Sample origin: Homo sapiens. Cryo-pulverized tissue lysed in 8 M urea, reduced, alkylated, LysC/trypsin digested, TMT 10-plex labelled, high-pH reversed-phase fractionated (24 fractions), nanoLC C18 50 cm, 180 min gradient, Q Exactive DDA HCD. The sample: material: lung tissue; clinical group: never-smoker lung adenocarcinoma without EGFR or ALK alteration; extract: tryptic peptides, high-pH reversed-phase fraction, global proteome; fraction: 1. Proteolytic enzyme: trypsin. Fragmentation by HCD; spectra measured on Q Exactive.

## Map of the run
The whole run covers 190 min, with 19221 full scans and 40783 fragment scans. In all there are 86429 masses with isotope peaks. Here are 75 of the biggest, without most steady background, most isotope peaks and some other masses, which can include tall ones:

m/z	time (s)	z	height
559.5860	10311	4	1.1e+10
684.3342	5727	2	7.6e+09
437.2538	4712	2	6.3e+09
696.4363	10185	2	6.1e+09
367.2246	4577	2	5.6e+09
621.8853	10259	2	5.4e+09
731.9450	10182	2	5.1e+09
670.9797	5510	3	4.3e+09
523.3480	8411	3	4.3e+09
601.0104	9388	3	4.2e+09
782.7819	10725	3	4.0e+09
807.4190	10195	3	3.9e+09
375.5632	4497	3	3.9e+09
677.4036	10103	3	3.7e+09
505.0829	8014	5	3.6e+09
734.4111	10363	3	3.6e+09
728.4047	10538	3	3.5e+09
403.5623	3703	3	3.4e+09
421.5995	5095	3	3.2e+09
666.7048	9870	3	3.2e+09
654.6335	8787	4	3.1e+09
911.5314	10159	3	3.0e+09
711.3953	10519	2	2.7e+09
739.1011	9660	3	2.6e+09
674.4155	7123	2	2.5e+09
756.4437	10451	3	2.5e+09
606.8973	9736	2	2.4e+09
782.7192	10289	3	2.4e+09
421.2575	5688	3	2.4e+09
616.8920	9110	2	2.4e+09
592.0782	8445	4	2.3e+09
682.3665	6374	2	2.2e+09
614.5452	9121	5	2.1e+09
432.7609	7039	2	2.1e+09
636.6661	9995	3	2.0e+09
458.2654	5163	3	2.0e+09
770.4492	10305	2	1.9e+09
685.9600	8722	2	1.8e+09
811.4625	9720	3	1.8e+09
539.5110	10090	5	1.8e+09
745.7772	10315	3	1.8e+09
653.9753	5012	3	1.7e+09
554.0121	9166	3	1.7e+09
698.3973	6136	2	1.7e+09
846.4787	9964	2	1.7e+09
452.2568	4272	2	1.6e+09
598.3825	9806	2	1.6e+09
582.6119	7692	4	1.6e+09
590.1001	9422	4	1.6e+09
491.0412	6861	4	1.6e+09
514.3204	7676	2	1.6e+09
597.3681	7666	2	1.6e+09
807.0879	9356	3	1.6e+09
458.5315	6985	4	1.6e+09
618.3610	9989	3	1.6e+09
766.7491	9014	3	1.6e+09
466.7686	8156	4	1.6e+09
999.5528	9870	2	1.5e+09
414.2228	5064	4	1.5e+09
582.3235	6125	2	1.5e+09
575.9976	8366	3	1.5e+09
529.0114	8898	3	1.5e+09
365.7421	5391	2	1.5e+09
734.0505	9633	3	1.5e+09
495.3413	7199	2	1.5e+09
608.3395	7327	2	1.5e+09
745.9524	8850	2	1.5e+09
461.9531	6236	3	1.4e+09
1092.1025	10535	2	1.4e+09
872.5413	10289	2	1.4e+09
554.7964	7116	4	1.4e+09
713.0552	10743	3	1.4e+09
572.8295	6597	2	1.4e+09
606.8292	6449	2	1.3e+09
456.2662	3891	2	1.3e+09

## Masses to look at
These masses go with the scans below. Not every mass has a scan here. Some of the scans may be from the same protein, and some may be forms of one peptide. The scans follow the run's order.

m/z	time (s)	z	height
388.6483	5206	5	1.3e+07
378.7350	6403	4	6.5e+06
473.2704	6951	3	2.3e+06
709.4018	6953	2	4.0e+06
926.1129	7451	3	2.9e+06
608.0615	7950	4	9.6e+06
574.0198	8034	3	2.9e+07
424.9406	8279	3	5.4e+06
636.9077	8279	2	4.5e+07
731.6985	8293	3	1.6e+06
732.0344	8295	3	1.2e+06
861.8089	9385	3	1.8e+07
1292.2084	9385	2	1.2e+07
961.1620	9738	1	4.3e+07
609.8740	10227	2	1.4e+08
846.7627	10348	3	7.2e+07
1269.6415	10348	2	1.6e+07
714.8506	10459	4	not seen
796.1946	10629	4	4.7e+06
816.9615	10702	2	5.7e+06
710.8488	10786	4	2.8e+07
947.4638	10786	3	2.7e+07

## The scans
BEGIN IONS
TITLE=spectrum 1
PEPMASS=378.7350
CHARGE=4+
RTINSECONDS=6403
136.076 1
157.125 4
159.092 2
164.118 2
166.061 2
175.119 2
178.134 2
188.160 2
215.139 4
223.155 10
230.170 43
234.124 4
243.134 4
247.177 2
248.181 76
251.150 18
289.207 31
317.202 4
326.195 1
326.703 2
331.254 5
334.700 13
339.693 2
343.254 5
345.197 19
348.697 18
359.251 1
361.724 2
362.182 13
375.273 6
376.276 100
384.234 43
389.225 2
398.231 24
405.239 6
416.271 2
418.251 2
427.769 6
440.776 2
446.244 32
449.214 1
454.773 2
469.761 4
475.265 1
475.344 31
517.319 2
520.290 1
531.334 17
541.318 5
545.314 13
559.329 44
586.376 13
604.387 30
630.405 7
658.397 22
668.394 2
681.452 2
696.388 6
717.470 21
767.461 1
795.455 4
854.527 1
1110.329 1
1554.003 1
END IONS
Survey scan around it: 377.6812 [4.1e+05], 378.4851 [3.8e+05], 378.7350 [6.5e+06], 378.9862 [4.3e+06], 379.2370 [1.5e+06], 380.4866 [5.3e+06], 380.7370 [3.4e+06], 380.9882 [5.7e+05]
Peak labels:
y1 376.276
tag ion 230.170
y2 475.344
y3 604.387
b5^2+ 398.231
b4 658.397
y4 717.470
b3 545.314
y3-H2O 586.376
a4 630.405
y5^2+ 427.769
b5 795.455
b6^2+ 454.773
a3 517.319
b2 416.271
b5-H2O^2+ 389.225
a5 767.461
y5 854.527
y1-NH3 359.251
First choice: [+229.1629]-VSELHLEVK[+229.1629], 98%
Protein: Protein kinase C and casein kinase substrate in neurons protein 2 (PACSIN2, Q9UNF0)

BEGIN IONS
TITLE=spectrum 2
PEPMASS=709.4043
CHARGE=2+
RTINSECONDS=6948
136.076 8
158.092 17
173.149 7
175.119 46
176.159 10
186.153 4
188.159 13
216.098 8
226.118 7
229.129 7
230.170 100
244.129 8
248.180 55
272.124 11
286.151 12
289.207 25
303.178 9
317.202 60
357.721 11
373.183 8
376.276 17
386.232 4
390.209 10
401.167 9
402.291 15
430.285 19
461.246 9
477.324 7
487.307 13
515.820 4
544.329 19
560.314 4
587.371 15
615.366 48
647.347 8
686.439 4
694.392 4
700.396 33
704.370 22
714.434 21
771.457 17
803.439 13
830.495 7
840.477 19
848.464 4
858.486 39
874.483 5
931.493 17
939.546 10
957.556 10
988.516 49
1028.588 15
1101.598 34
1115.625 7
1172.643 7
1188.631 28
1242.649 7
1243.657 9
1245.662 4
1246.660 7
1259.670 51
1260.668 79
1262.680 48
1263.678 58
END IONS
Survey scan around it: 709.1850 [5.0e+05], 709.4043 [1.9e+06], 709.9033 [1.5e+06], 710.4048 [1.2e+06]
Peak labels:
tag ion 230.170
b1 317.202
y12 988.516
b5 615.366
y1 175.119
b8 858.486
y13 1101.598
precursor-H2O^2+ 700.396
a1 289.207
y8 704.370
b6 714.434
b4 544.329
b2 430.285
b8-H2O 840.477
y1-NH3 158.092
b7 771.457
y11 931.493
a2 402.291
a5 587.371
b10 1028.588
b3 487.307
y9 803.439
y3-NH3 286.151
y4 390.209
b9 957.556
b9-H2O 939.546
y3 303.178
y5 461.246
internal-VGS 244.129
y7 647.347
y4-NH3 373.183
internal-ASG 216.098
y2-NH3 229.129
a8 830.495
b12 1172.643
b11 1115.625
internal-VGS-H2O 226.118
a6 686.439
y6 560.314
First choice: [+229.1629]-SLGGAVGSVASGAR, 99%
Protein: E3 ubiquitin-protein ligase ZNRF2 (ZNRF2, Q8NHG8)

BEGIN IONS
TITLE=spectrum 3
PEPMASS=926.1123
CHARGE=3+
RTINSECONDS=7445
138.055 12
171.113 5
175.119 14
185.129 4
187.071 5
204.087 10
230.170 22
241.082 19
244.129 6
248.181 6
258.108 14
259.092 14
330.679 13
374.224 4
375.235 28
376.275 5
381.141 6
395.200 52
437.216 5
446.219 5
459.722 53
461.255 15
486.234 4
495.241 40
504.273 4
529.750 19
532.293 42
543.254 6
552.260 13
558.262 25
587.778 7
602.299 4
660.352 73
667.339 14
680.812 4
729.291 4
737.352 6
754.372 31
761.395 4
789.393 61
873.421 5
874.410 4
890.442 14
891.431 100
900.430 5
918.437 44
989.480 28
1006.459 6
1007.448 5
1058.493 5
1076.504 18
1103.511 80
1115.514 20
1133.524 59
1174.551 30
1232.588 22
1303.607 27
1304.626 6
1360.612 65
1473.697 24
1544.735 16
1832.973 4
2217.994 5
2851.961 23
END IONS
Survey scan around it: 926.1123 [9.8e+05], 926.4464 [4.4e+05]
Peak labels:
y7 891.431
y9 1103.511
b5 660.352
y12 1360.612
b6 789.393
b10 1133.524
b7 918.437
b4 532.293
y6 754.372
y10 1174.551
y3 375.235
b8 989.480
y13 1473.697
tag ion 230.170
b11 1232.588
b10-H2O 1115.514
internal-EE-H2O 241.082
b9 1076.504
y14 1544.735
b3 461.255
internal-EE 259.092
internal-QE 258.108
y5 667.339
a7 890.442
y1 175.119
y9^2+ 552.260
y10^2+ 587.778
y9-H2O^2+ 543.254
y4-NH3^2+ 244.129
y8 1006.459
y13^2+ 737.352
y7^2+ 446.219
internal-GE 187.071
b9-H2O 1058.493
y7-H2O^2+ 437.216
y7-H2O 873.421
b7-H2O 900.430
internal-VA 171.113
y12^2+ 680.812
a6 761.395
b2 374.224
y4 504.273
y7-NH3 874.410
internal-AL 185.129
First choice: [+229.1629]-GSSAQEEASGVALGEAPDHSYESLR, 99%
Protein: Delta(3,5)-Delta(2,4)-dienoyl-CoA isomerase, mitochondrial (ECH1, Q13011)

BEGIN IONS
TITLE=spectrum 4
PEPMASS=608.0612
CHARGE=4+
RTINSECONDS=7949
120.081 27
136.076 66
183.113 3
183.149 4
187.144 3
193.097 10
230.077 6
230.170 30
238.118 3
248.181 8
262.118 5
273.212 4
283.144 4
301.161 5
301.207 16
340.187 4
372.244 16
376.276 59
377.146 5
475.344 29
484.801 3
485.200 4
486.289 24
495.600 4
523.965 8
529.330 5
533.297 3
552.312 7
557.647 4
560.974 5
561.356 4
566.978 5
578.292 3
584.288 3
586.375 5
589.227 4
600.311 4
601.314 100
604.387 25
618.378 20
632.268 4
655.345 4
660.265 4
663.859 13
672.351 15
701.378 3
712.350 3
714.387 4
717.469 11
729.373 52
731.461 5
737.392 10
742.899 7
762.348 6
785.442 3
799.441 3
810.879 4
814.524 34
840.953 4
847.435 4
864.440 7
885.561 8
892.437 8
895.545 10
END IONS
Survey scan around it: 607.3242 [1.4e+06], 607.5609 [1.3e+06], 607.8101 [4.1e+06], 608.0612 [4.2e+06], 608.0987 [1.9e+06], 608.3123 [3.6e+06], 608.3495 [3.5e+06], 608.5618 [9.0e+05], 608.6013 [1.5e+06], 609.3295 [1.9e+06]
Peak labels:
b4 601.314
imm(Y) 136.076
y1 376.276
b6 729.373
y5 814.524
tag ion 230.170
y2 475.344
imm(F) 120.081
y3 604.387
b3 486.289
b1 301.207
b2 372.244
b5 672.351
y4 717.469
b7 892.437
y6 885.561
a7 864.440
internal-ND 230.077
internal-FN 262.118
internal-FND 377.146
y3-H2O 586.375
a1 273.212
internal-PIE 340.187
b4-NH3 584.288
b6-NH3 712.350
a6 701.378
First choice: [+229.1629]-AANDAGYFNDEM[+15.9949]APIEVK[+229.1629], 90%
Protein: 3-ketoacyl-CoA thiolase, mitochondrial (ACAA2, P42765)

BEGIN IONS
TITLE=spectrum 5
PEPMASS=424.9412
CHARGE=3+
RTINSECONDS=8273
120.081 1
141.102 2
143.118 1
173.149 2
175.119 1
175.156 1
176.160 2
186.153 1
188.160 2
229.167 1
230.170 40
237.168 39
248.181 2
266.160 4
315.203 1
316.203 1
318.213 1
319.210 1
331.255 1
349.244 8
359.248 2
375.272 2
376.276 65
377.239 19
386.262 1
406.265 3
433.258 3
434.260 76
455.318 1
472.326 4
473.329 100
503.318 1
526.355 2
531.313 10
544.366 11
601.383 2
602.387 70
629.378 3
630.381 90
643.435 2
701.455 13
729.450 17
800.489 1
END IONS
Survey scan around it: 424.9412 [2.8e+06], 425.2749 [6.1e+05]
Peak labels:
y2 473.329
b4 630.381
b2 434.260
a4 602.387
y1 376.276
tag ion 230.170
y2^2+ 237.168
b1 377.239
b5 729.450
a5 701.455
y3 544.366
b3 531.313
a1 349.244
a2 406.265
y3-H2O 526.355
y4 643.435
y1-NH3 359.248
imm(F) 120.081
a3 503.318
y2-H2O 455.318
b6 800.489
First choice: [+229.1629]-FGPVVAPK[+229.1629], 99%
Protein: Zyxin (ZYX, Q15942)

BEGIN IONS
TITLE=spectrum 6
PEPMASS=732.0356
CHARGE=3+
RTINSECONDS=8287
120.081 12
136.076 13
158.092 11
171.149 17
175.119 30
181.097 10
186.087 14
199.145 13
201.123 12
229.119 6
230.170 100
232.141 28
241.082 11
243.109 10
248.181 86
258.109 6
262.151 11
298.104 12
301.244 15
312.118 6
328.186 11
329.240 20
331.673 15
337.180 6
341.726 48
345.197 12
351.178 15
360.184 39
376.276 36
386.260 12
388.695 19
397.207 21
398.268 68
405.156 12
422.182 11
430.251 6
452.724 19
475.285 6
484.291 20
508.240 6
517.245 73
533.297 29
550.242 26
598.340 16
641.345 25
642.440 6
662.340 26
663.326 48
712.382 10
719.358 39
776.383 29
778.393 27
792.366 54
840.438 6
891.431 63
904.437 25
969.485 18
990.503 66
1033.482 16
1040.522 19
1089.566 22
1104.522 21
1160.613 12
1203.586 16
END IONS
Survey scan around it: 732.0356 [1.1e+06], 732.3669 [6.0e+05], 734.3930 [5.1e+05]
Peak labels:
tag ion 230.170
y8 990.503
y7 891.431
y6 792.366
y5 663.326
b5 719.358
y1 175.119
b3 533.297
b6 776.383
b4 662.340
y4 550.242
b7 904.437
y9 1089.566
b9 1104.522
b1 329.240
b9-CH4SO 1040.522
b8-CH4SO 969.485
internal-VV-CO 171.149
b10 1203.586
b8 1033.482
b4-CH4SO 598.340
a1 301.244
internal-GQ 186.087
internal-VV 199.145
internal-VE-CO 201.123
y3-NH3 405.156
b2 386.260
y10 1160.613
y3 422.182
y2 262.151
internal-VVE 328.186
y1-NH3 158.092
b6-CH4SO 712.382
internal-GGQ 243.109
internal-QE 258.109
b7-CH4SO 840.438
internal-VE 229.119
First choice: [+229.1629]-VGM[+15.9949]EGGQEAVVVELQC[+57.0215]SR via the M+1 peak, 99%
Protein: Protein mono-ADP-ribosyltransferase PARP4 (PARP4, Q9UKK3)

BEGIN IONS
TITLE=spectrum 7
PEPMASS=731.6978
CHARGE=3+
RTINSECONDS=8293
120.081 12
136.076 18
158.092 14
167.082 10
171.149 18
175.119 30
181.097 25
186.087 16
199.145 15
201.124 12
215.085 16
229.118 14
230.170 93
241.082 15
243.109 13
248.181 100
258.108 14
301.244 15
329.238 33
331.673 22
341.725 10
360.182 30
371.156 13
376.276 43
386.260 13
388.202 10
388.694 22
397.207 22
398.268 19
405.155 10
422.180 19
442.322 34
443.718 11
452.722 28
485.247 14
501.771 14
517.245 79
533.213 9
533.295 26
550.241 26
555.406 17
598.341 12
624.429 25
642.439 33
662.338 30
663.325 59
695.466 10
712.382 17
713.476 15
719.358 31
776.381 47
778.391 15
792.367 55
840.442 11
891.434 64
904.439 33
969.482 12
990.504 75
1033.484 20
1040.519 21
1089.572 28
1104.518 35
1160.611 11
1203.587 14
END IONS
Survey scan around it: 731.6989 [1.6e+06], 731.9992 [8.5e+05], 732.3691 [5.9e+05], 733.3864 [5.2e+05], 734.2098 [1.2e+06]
Peak labels:
tag ion 230.170
y8 990.504
y7 891.434
y5 663.325
y6 792.367
b6 776.381
b9 1104.518
b1 329.238
b7 904.439
b5 719.358
y1 175.119
b4 662.338
y9 1089.572
y4 550.241
b3 533.295
b9-CH4SO 1040.519
b8 1033.484
y3 422.180
internal-VV-CO 171.149
b6-CH4SO 712.382
internal-GQ 186.087
a1 301.244
internal-VV 199.145
internal-VE 229.118
internal-QE 258.108
b10 1203.587
y1-NH3 158.092
b2 386.260
internal-GGQ 243.109
b4-CH4SO 598.341
internal-VE-CO 201.124
b8-CH4SO 969.482
y10 1160.611
b7-CH4SO 840.442
y3-NH3 405.155
y4-NH3 533.213
First choice: [+229.1629]-VGM[+15.9949]EGGQEAVVVELQC[+57.0215]SR, 99%
Protein: Protein mono-ADP-ribosyltransferase PARP4 (PARP4, Q9UKK3)

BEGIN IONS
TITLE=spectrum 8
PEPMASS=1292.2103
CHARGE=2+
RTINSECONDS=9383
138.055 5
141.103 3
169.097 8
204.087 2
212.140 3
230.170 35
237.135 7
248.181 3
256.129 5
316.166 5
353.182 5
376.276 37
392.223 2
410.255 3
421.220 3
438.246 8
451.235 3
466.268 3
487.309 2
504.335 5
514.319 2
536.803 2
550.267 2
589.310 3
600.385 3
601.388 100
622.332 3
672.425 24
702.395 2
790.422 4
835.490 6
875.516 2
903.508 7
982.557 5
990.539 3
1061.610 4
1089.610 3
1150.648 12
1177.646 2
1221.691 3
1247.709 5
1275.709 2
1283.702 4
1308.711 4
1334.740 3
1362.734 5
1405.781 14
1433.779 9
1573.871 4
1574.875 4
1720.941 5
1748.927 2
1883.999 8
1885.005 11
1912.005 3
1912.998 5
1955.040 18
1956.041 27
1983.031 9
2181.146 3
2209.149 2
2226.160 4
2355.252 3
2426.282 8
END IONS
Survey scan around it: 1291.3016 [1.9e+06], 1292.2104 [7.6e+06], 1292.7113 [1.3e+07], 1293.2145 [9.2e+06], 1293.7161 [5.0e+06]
Peak labels:
y3 601.388
y1 376.276
tag ion 230.170
a20 isotope 1956.041
y4 672.425
a20 1955.040
a15 1405.781
y8 1150.648
a19 isotope 1885.005
b15 1433.779
b20 1983.031
internal-AP 169.097
b4 438.246
a19 1883.999
b9 903.508
y5 835.490
a18 1720.941
y2 504.335
a13 1247.709
internal-PAF 316.166
b19 isotope 1912.998
internal-SPA 256.129
internal-PSPA 353.182
y6 982.557
b14 1362.734
b8 790.422
a11 1061.610
precursor-NH3^2+ 1283.702
y10 1308.711
b19 1912.005
b11 1089.610
a14 1334.740
internal-PSPAI 466.268
b4-NH3 421.220
internal-AP-CO 141.103
y9 1221.691
b6 622.332
b10 990.539
a4 410.255
a9 875.516
b13 1275.709
b18 1748.927
y2-NH3 487.309
internal-PAFYA 550.267
First choice: [+42.0106]-AAPRPSPAISVSVSAPAFYAPQK[+229.1629], 99%
Protein: Zyxin (ZYX, Q15942)

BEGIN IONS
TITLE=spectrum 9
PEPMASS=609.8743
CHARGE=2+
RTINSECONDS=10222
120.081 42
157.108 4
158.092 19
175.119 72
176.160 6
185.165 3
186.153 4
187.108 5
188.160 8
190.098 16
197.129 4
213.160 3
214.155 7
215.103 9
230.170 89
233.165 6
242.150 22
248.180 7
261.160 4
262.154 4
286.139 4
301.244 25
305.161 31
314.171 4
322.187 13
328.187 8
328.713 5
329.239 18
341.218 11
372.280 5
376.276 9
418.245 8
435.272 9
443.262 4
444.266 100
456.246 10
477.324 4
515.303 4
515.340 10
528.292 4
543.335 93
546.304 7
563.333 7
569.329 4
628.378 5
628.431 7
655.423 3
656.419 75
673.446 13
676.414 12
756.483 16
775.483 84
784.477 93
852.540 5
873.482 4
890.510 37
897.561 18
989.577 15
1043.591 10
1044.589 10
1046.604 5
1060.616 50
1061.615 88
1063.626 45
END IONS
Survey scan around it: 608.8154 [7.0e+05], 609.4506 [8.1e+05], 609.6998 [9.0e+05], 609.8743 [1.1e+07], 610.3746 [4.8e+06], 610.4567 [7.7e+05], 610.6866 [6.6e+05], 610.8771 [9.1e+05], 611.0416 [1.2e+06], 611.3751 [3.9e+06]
Peak labels:
b2 444.266
b3 543.335
b5 784.477
tag ion 230.170
y6 775.483
b4 656.419
y1 175.119
imm(F) 120.081
y7 890.510
y2-NH3 305.161
a1 301.244
internal-LQ 242.150
y1-NH3 158.092
b1 329.239
b6 897.561
a5 756.483
y2 322.187
y5 676.414
internal-VLQ 341.218
a3 515.340
internal-DVLQ 456.246
y3 435.272
internal-DV 215.103
y3-NH3 418.245
internal-DVL 328.187
internal-LQ-CO 214.155
y4 563.333
y4-NH3 546.304
internal-IF-CO 233.165
internal-DV-CO 187.108
y7-NH3 873.482
y1-H2O 157.108
internal-IF 261.160
internal-VL-CO 185.165
internal-VL 213.160
First choice: [+229.1629]-VDVLQIFR, 99%
Protein: Protein mono-ADP-ribosyltransferase PARP4 (PARP4, Q9UKK3)

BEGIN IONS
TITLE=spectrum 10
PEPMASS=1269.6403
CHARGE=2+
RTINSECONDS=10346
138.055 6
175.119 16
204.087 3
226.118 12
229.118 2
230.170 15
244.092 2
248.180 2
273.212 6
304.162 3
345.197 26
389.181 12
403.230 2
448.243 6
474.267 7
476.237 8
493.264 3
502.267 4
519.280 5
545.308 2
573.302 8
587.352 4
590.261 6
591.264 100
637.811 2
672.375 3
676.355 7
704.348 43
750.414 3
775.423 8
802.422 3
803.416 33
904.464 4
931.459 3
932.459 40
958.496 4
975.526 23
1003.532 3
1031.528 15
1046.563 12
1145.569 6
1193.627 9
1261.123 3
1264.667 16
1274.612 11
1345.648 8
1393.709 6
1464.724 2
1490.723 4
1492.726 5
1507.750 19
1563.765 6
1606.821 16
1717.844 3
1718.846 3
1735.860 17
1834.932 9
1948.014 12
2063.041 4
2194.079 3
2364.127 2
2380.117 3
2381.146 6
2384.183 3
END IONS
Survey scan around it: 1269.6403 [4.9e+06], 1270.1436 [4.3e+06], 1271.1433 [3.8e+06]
Peak labels:
b3 591.264
b4 704.348
b6 932.459
b5 803.416
b1 345.197
y8 975.526
y13 1507.750
y15 1735.860
y14 1606.821
y1 175.119
y11 1264.667
b7 1031.528
tag ion 230.170
internal-PQY 389.181
internal-PQ 226.118
y17 1948.014
y9 1046.563
b9 1274.612
y16 1834.932
y10 1193.627
b2 476.237
internal-PQYLA 573.302
b10 1345.648
a5 775.423
y4 474.267
a4 676.355
a2 448.243
b8 1145.569
b12 1563.765
y12 1393.709
b11 1492.726
a6 904.464
y5 587.352
internal-PQYL 502.267
y18 2063.041
y13-NH3 1490.723
y8-NH3 958.496
y15-NH3 1718.846
y19 2194.079
y6 750.414
internal-PQYLAV 672.375
y2 304.162
precursor-NH3^2+ 1261.123
y15-H2O 1717.844
a7 1003.532
internal-DL 229.118
internal-NE 244.092
y3 403.230
a11 1464.724
First choice: [+229.1629]-DMDLVEVNEAFAPQYLAVER, 99%
Protein: 3-ketoacyl-CoA thiolase, mitochondrial (ACAA2, P42765)

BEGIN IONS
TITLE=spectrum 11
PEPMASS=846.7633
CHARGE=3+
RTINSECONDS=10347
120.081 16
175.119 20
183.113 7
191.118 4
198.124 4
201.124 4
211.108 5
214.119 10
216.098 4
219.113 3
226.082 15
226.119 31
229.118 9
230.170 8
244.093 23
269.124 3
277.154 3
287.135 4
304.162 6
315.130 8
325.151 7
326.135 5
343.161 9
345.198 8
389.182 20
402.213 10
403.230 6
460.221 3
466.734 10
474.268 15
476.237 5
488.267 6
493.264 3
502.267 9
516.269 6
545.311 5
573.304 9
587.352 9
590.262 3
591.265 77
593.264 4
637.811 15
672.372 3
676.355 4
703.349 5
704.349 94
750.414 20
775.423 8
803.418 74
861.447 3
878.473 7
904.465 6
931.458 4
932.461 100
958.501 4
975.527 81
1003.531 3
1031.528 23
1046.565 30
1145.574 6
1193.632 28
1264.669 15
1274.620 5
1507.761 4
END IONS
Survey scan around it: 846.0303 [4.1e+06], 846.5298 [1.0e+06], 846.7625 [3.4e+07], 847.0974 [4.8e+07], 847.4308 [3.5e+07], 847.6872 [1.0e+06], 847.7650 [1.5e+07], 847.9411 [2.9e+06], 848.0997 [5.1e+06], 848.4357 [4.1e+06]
The same neutral mass as scan 10, at another charge and at about the same time. Recurring here: scan 10's y4, y5, y6, y8, y9, y10, y11 and y13.
Peak labels:
b6 932.461
b4 704.349
y8 975.527
b3 591.265
b5 803.418
internal-PQ 226.119
y9 1046.565
y10 1193.632
internal-NE 244.093
b7 1031.528
y6 750.414
internal-PQY 389.182
y1 175.119
imm(F) 120.081
y4 474.268
y11 1264.669
internal-NE-H2O 226.082
internal-VN 214.119
internal-DL 229.118
y5 587.352
internal-PQYLA 573.304
internal-EVN 343.161
internal-PQYL 502.267
b1 345.198
a5 775.423
internal-NEA 315.130
tag ion 230.170
internal-EVN-H2O 325.151
y7 878.473
a6 904.465
b8 1145.574
y8^2+ 488.267
y3 403.230
y2 304.162
b9 1274.620
b2 476.237
a4 676.355
y13 1507.761
y8-NH3 958.501
internal-DL-CO 201.124
internal-PQ-CO 198.124
internal-NE-CO 216.098
internal-AF-CO 191.118
y2-NH3 287.135
a7 1003.531
internal-APQY 460.221
internal-YL 277.154
y7-NH3 861.447
internal-PQYLAV 672.372
internal-AF 219.113
First choice: [+229.1629]-DMDLVEVNEAFAPQYLAVER, 99%
Protein: 3-ketoacyl-CoA thiolase, mitochondrial (ACAA2, P42765)

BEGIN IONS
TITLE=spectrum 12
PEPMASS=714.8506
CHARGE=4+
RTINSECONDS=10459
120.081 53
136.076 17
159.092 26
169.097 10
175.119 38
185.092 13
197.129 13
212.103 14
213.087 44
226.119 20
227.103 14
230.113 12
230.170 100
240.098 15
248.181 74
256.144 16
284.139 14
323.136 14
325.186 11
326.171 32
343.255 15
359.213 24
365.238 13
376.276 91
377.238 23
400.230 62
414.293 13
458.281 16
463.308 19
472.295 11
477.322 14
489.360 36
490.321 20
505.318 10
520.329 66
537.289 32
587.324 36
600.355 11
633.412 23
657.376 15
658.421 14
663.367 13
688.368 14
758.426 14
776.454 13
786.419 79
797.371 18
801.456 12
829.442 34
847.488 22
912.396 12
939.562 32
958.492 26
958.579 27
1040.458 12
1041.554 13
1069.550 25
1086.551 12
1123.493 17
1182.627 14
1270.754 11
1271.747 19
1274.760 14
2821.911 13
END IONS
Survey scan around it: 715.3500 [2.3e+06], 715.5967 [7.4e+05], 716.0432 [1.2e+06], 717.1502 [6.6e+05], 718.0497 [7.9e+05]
Peak labels:
tag ion 230.170
y3 400.230
y1 175.119
b3 587.324
b5 829.442
y4 537.289
b6 958.492
b1 359.213
y6 797.371
y9-CH4SO 1123.493
b2 458.281
y7 912.396
y8 1040.458
a5 801.456
b7 1086.551
First choice: [+229.1629]-EVEELEQLTQQLM[+15.9949]QDMEHPQR, 99%
Protein: Zyxin (ZYX, Q15942)

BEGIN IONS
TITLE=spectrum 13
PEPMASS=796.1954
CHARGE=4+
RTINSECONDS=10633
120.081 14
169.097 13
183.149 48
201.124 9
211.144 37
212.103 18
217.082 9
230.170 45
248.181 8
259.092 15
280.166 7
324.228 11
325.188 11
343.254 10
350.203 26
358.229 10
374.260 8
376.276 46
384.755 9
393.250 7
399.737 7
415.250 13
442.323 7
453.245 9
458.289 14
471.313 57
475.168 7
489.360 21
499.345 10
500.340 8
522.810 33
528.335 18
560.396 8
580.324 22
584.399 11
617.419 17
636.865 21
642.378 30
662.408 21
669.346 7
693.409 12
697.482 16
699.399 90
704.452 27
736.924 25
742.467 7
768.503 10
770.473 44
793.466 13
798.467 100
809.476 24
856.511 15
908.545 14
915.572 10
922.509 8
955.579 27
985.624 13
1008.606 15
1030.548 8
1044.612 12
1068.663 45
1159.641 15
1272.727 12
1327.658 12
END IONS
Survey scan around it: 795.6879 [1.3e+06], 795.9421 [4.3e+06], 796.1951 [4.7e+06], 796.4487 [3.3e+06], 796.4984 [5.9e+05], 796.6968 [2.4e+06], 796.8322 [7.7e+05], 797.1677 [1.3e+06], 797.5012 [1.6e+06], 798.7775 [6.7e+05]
Peak labels:
y1 376.276
tag ion 230.170
y5 704.452
b5 809.476
y2 489.360
b4 662.408
y4 617.419
b6 908.545
imm(F) 120.081
y8 985.624
b10 1327.658
b3 499.345
b1 343.254
y3 560.396
b2 442.323
First choice: [+229.1629]-IVGYFVSGC[+57.0215]DPSIM[+15.9949]GIGPVPAISGALK[+229.1629] via the M+2 peak, 60%; or [+229.1629]-IVGYFVSGC[+57.0215]DP[+15.9949]SIMGIGPVPAISGALK[+229.1629] via the M+2 peak, 15%; or [+229.1629]-IVGYFVSGC[+57.0215]DPSIMGIGP[+15.9949]VPAISGALK[+229.1629] via the M+2 peak, 15%
The doubt is over which residue is modified.
Protein: 3-ketoacyl-CoA thiolase, mitochondrial (ACAA2, P42765)

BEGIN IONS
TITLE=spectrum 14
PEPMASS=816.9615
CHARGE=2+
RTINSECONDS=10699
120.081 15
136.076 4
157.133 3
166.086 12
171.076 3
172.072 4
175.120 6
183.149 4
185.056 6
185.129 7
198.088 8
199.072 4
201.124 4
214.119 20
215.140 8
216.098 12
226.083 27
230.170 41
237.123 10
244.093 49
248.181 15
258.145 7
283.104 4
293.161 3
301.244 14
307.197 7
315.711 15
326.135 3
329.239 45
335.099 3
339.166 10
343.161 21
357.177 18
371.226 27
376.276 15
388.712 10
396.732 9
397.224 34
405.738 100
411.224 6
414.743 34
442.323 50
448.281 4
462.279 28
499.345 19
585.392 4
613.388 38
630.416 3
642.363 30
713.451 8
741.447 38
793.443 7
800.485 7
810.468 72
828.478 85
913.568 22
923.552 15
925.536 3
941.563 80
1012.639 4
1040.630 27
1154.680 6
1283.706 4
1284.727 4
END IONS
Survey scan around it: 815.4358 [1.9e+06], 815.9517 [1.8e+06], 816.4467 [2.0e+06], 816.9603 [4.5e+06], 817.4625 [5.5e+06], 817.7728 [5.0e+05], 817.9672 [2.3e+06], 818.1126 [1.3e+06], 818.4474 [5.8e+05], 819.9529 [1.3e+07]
Peak labels:
b6 828.478
b7 941.563
b6-H2O 810.468
b2 442.323
internal-NE 244.093
b1 329.239
tag ion 230.170
b4 613.388
b5 741.447
internal-NE-H2O 226.083
b8 1040.630
a7 913.568
internal-VNE 343.161
internal-VN 214.119
b3 499.345
internal-NEL 357.177
b7-H2O 923.552
imm(F) 120.081
a1 301.244
internal-QS 216.098
y1 166.086
internal-NEL-H2O 339.166
y2 237.123
a5 713.451
internal-QS-H2O 198.088
a6 800.485
internal-LA 185.129
b9 1154.680
b10 1283.706
a4 585.392
a8 1012.639
internal-GN 172.072
internal-SL 201.124
internal-LA-CO 157.133
First choice: [+229.1629]-VIGNQSLVNELAF, 99%
Protein: Delta(3,5)-Delta(2,4)-dienoyl-CoA isomerase, mitochondrial (ECH1, Q13011)

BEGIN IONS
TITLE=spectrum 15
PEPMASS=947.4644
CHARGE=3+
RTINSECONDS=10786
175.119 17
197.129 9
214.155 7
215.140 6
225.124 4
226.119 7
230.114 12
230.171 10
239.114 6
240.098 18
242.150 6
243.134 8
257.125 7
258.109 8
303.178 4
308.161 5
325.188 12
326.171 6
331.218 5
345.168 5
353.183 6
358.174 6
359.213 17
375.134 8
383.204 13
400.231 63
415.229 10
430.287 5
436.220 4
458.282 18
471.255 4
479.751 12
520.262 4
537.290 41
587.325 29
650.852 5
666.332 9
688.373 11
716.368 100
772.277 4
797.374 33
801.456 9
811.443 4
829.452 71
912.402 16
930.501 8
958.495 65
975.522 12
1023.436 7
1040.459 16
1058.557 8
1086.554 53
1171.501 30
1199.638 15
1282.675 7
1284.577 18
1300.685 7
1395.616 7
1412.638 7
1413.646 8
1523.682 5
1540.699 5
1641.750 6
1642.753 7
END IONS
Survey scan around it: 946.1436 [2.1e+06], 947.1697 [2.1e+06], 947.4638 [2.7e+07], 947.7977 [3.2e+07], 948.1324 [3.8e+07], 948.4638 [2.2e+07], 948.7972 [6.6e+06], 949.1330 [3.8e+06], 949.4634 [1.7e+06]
Against scan 12, this peptide measures about 16.00 Da lighter. Shared peaks include scan 12's b6, b7, y1, y3, y4, y6, y7 and y8.
Peak labels:
b4 716.368
b5 829.452
b6 958.495
y3 400.231
b7 1086.554
y4 537.290
y6 797.374
y9 1171.501
b3 587.325
internal-EQ-H2O 240.098
y10 1284.577
b2 458.282
b1 359.213
y1 175.119
y8 1040.459
y7 912.402
b8 1199.638
y3-NH3 383.204
internal-TQ 230.114
a4 688.373
tag ion 230.171
a5 801.456
y5 666.332
internal-LT-H2O 197.129
internal-EL 243.134
a7 1058.557
a6 930.501
internal-EQ 258.109
y11 isotope 1413.646
internal-MQD 375.134
b9-H2O 1282.675
y8-NH3 1023.436
y11 1412.638
y11-NH3 1395.616
internal-PQ 226.119
b9 1300.685
y13 isotope 1642.753
internal-QL-CO 214.155
internal-QQ 257.125
internal-QL 242.150
y13 1641.750
internal-TQQ 358.174
internal-LT 215.140
y12 1540.699
y12-NH3 1523.682
a2 430.287
a1 331.218
internal-EL-H2O 225.124
b5-H2O 811.443
y4-NH3 520.262
internal-QLTQ 471.255
y2 303.178
First choice: [+229.1629]-EVEELEQLTQQLMQDMEHPQR, 99%
Protein: Zyxin (ZYX, Q15942)

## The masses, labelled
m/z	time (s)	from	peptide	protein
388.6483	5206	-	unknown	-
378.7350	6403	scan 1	[+229.1629]-VSELHLEVK[+229.1629]	PACSIN2
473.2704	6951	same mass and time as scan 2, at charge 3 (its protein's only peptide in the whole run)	[+229.1629]-SLGGAVGSVASGAR	ZNRF2 (rests on one peptide)
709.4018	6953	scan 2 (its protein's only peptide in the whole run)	[+229.1629]-SLGGAVGSVASGAR	ZNRF2 (rests on one peptide)
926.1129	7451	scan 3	[+229.1629]-GSSAQEEASGVALGEAPDHSYESLR	ECH1
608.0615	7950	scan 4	[+229.1629]-AANDAGYFNDEM[+15.9949]APIEVK[+229.1629]	ACAA2
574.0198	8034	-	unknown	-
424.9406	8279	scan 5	[+229.1629]-FGPVVAPK[+229.1629]	ZYX
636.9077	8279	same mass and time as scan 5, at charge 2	[+229.1629]-FGPVVAPK[+229.1629]	ZYX
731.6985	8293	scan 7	[+229.1629]-VGM[+15.9949]EGGQEAVVVELQC[+57.0215]SR	PARP4
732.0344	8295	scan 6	[+229.1629]-VGM[+15.9949]EGGQEAVVVELQC[+57.0215]SR via the M+1 peak	PARP4
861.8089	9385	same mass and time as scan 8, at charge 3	[+42.0106]-AAPRPSPAISVSVSAPAFYAPQK[+229.1629]	ZYX
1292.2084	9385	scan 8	[+42.0106]-AAPRPSPAISVSVSAPAFYAPQK[+229.1629]	ZYX
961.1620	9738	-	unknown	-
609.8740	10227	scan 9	[+229.1629]-VDVLQIFR	PARP4
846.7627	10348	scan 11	[+229.1629]-DMDLVEVNEAFAPQYLAVER	ACAA2
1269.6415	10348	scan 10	[+229.1629]-DMDLVEVNEAFAPQYLAVER	ACAA2
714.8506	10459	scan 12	[+229.1629]-EVEELEQLTQQLM[+15.9949]QDMEHPQR	ZYX
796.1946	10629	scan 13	[+229.1629]-IVGYFVSGC[+57.0215]DPSIM[+15.9949]GIGPVPAISGALK[+229.1629] via the M+2 peak (site uncertain)	ACAA2
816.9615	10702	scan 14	[+229.1629]-VIGNQSLVNELAF	ECH1
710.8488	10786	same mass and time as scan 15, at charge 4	[+229.1629]-EVEELEQLTQQLMQDMEHPQR	ZYX
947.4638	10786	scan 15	[+229.1629]-EVEELEQLTQQLMQDMEHPQR	ZYX

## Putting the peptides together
- Scans 3 and 14: 2 peptides of Delta(3,5)-Delta(2,4)-dienoyl-CoA isomerase, mitochondrial (ECH1, Q13011). These scans cover residues 35-59 and 215-227 of its 328 residues.
- Scans 4, 10, 11 and 13: 3 peptides of 3-ketoacyl-CoA thiolase, mitochondrial (ACAA2, P42765). These scans cover residues 192-209, 279-305 and 313-332 of its 397 residues.
- Scans 5, 8, 12 and 15: 3 peptides of Zyxin (ZYX, Q15942). These scans cover residues 2-24, 26-33 and 355-375 of its 572 residues.
- Scans 6, 7 and 9: 2 peptides of Protein mono-ADP-ribosyltransferase PARP4 (PARP4, Q9UKK3). These scans cover residues 160-177 and 409-416 of its 1724 residues.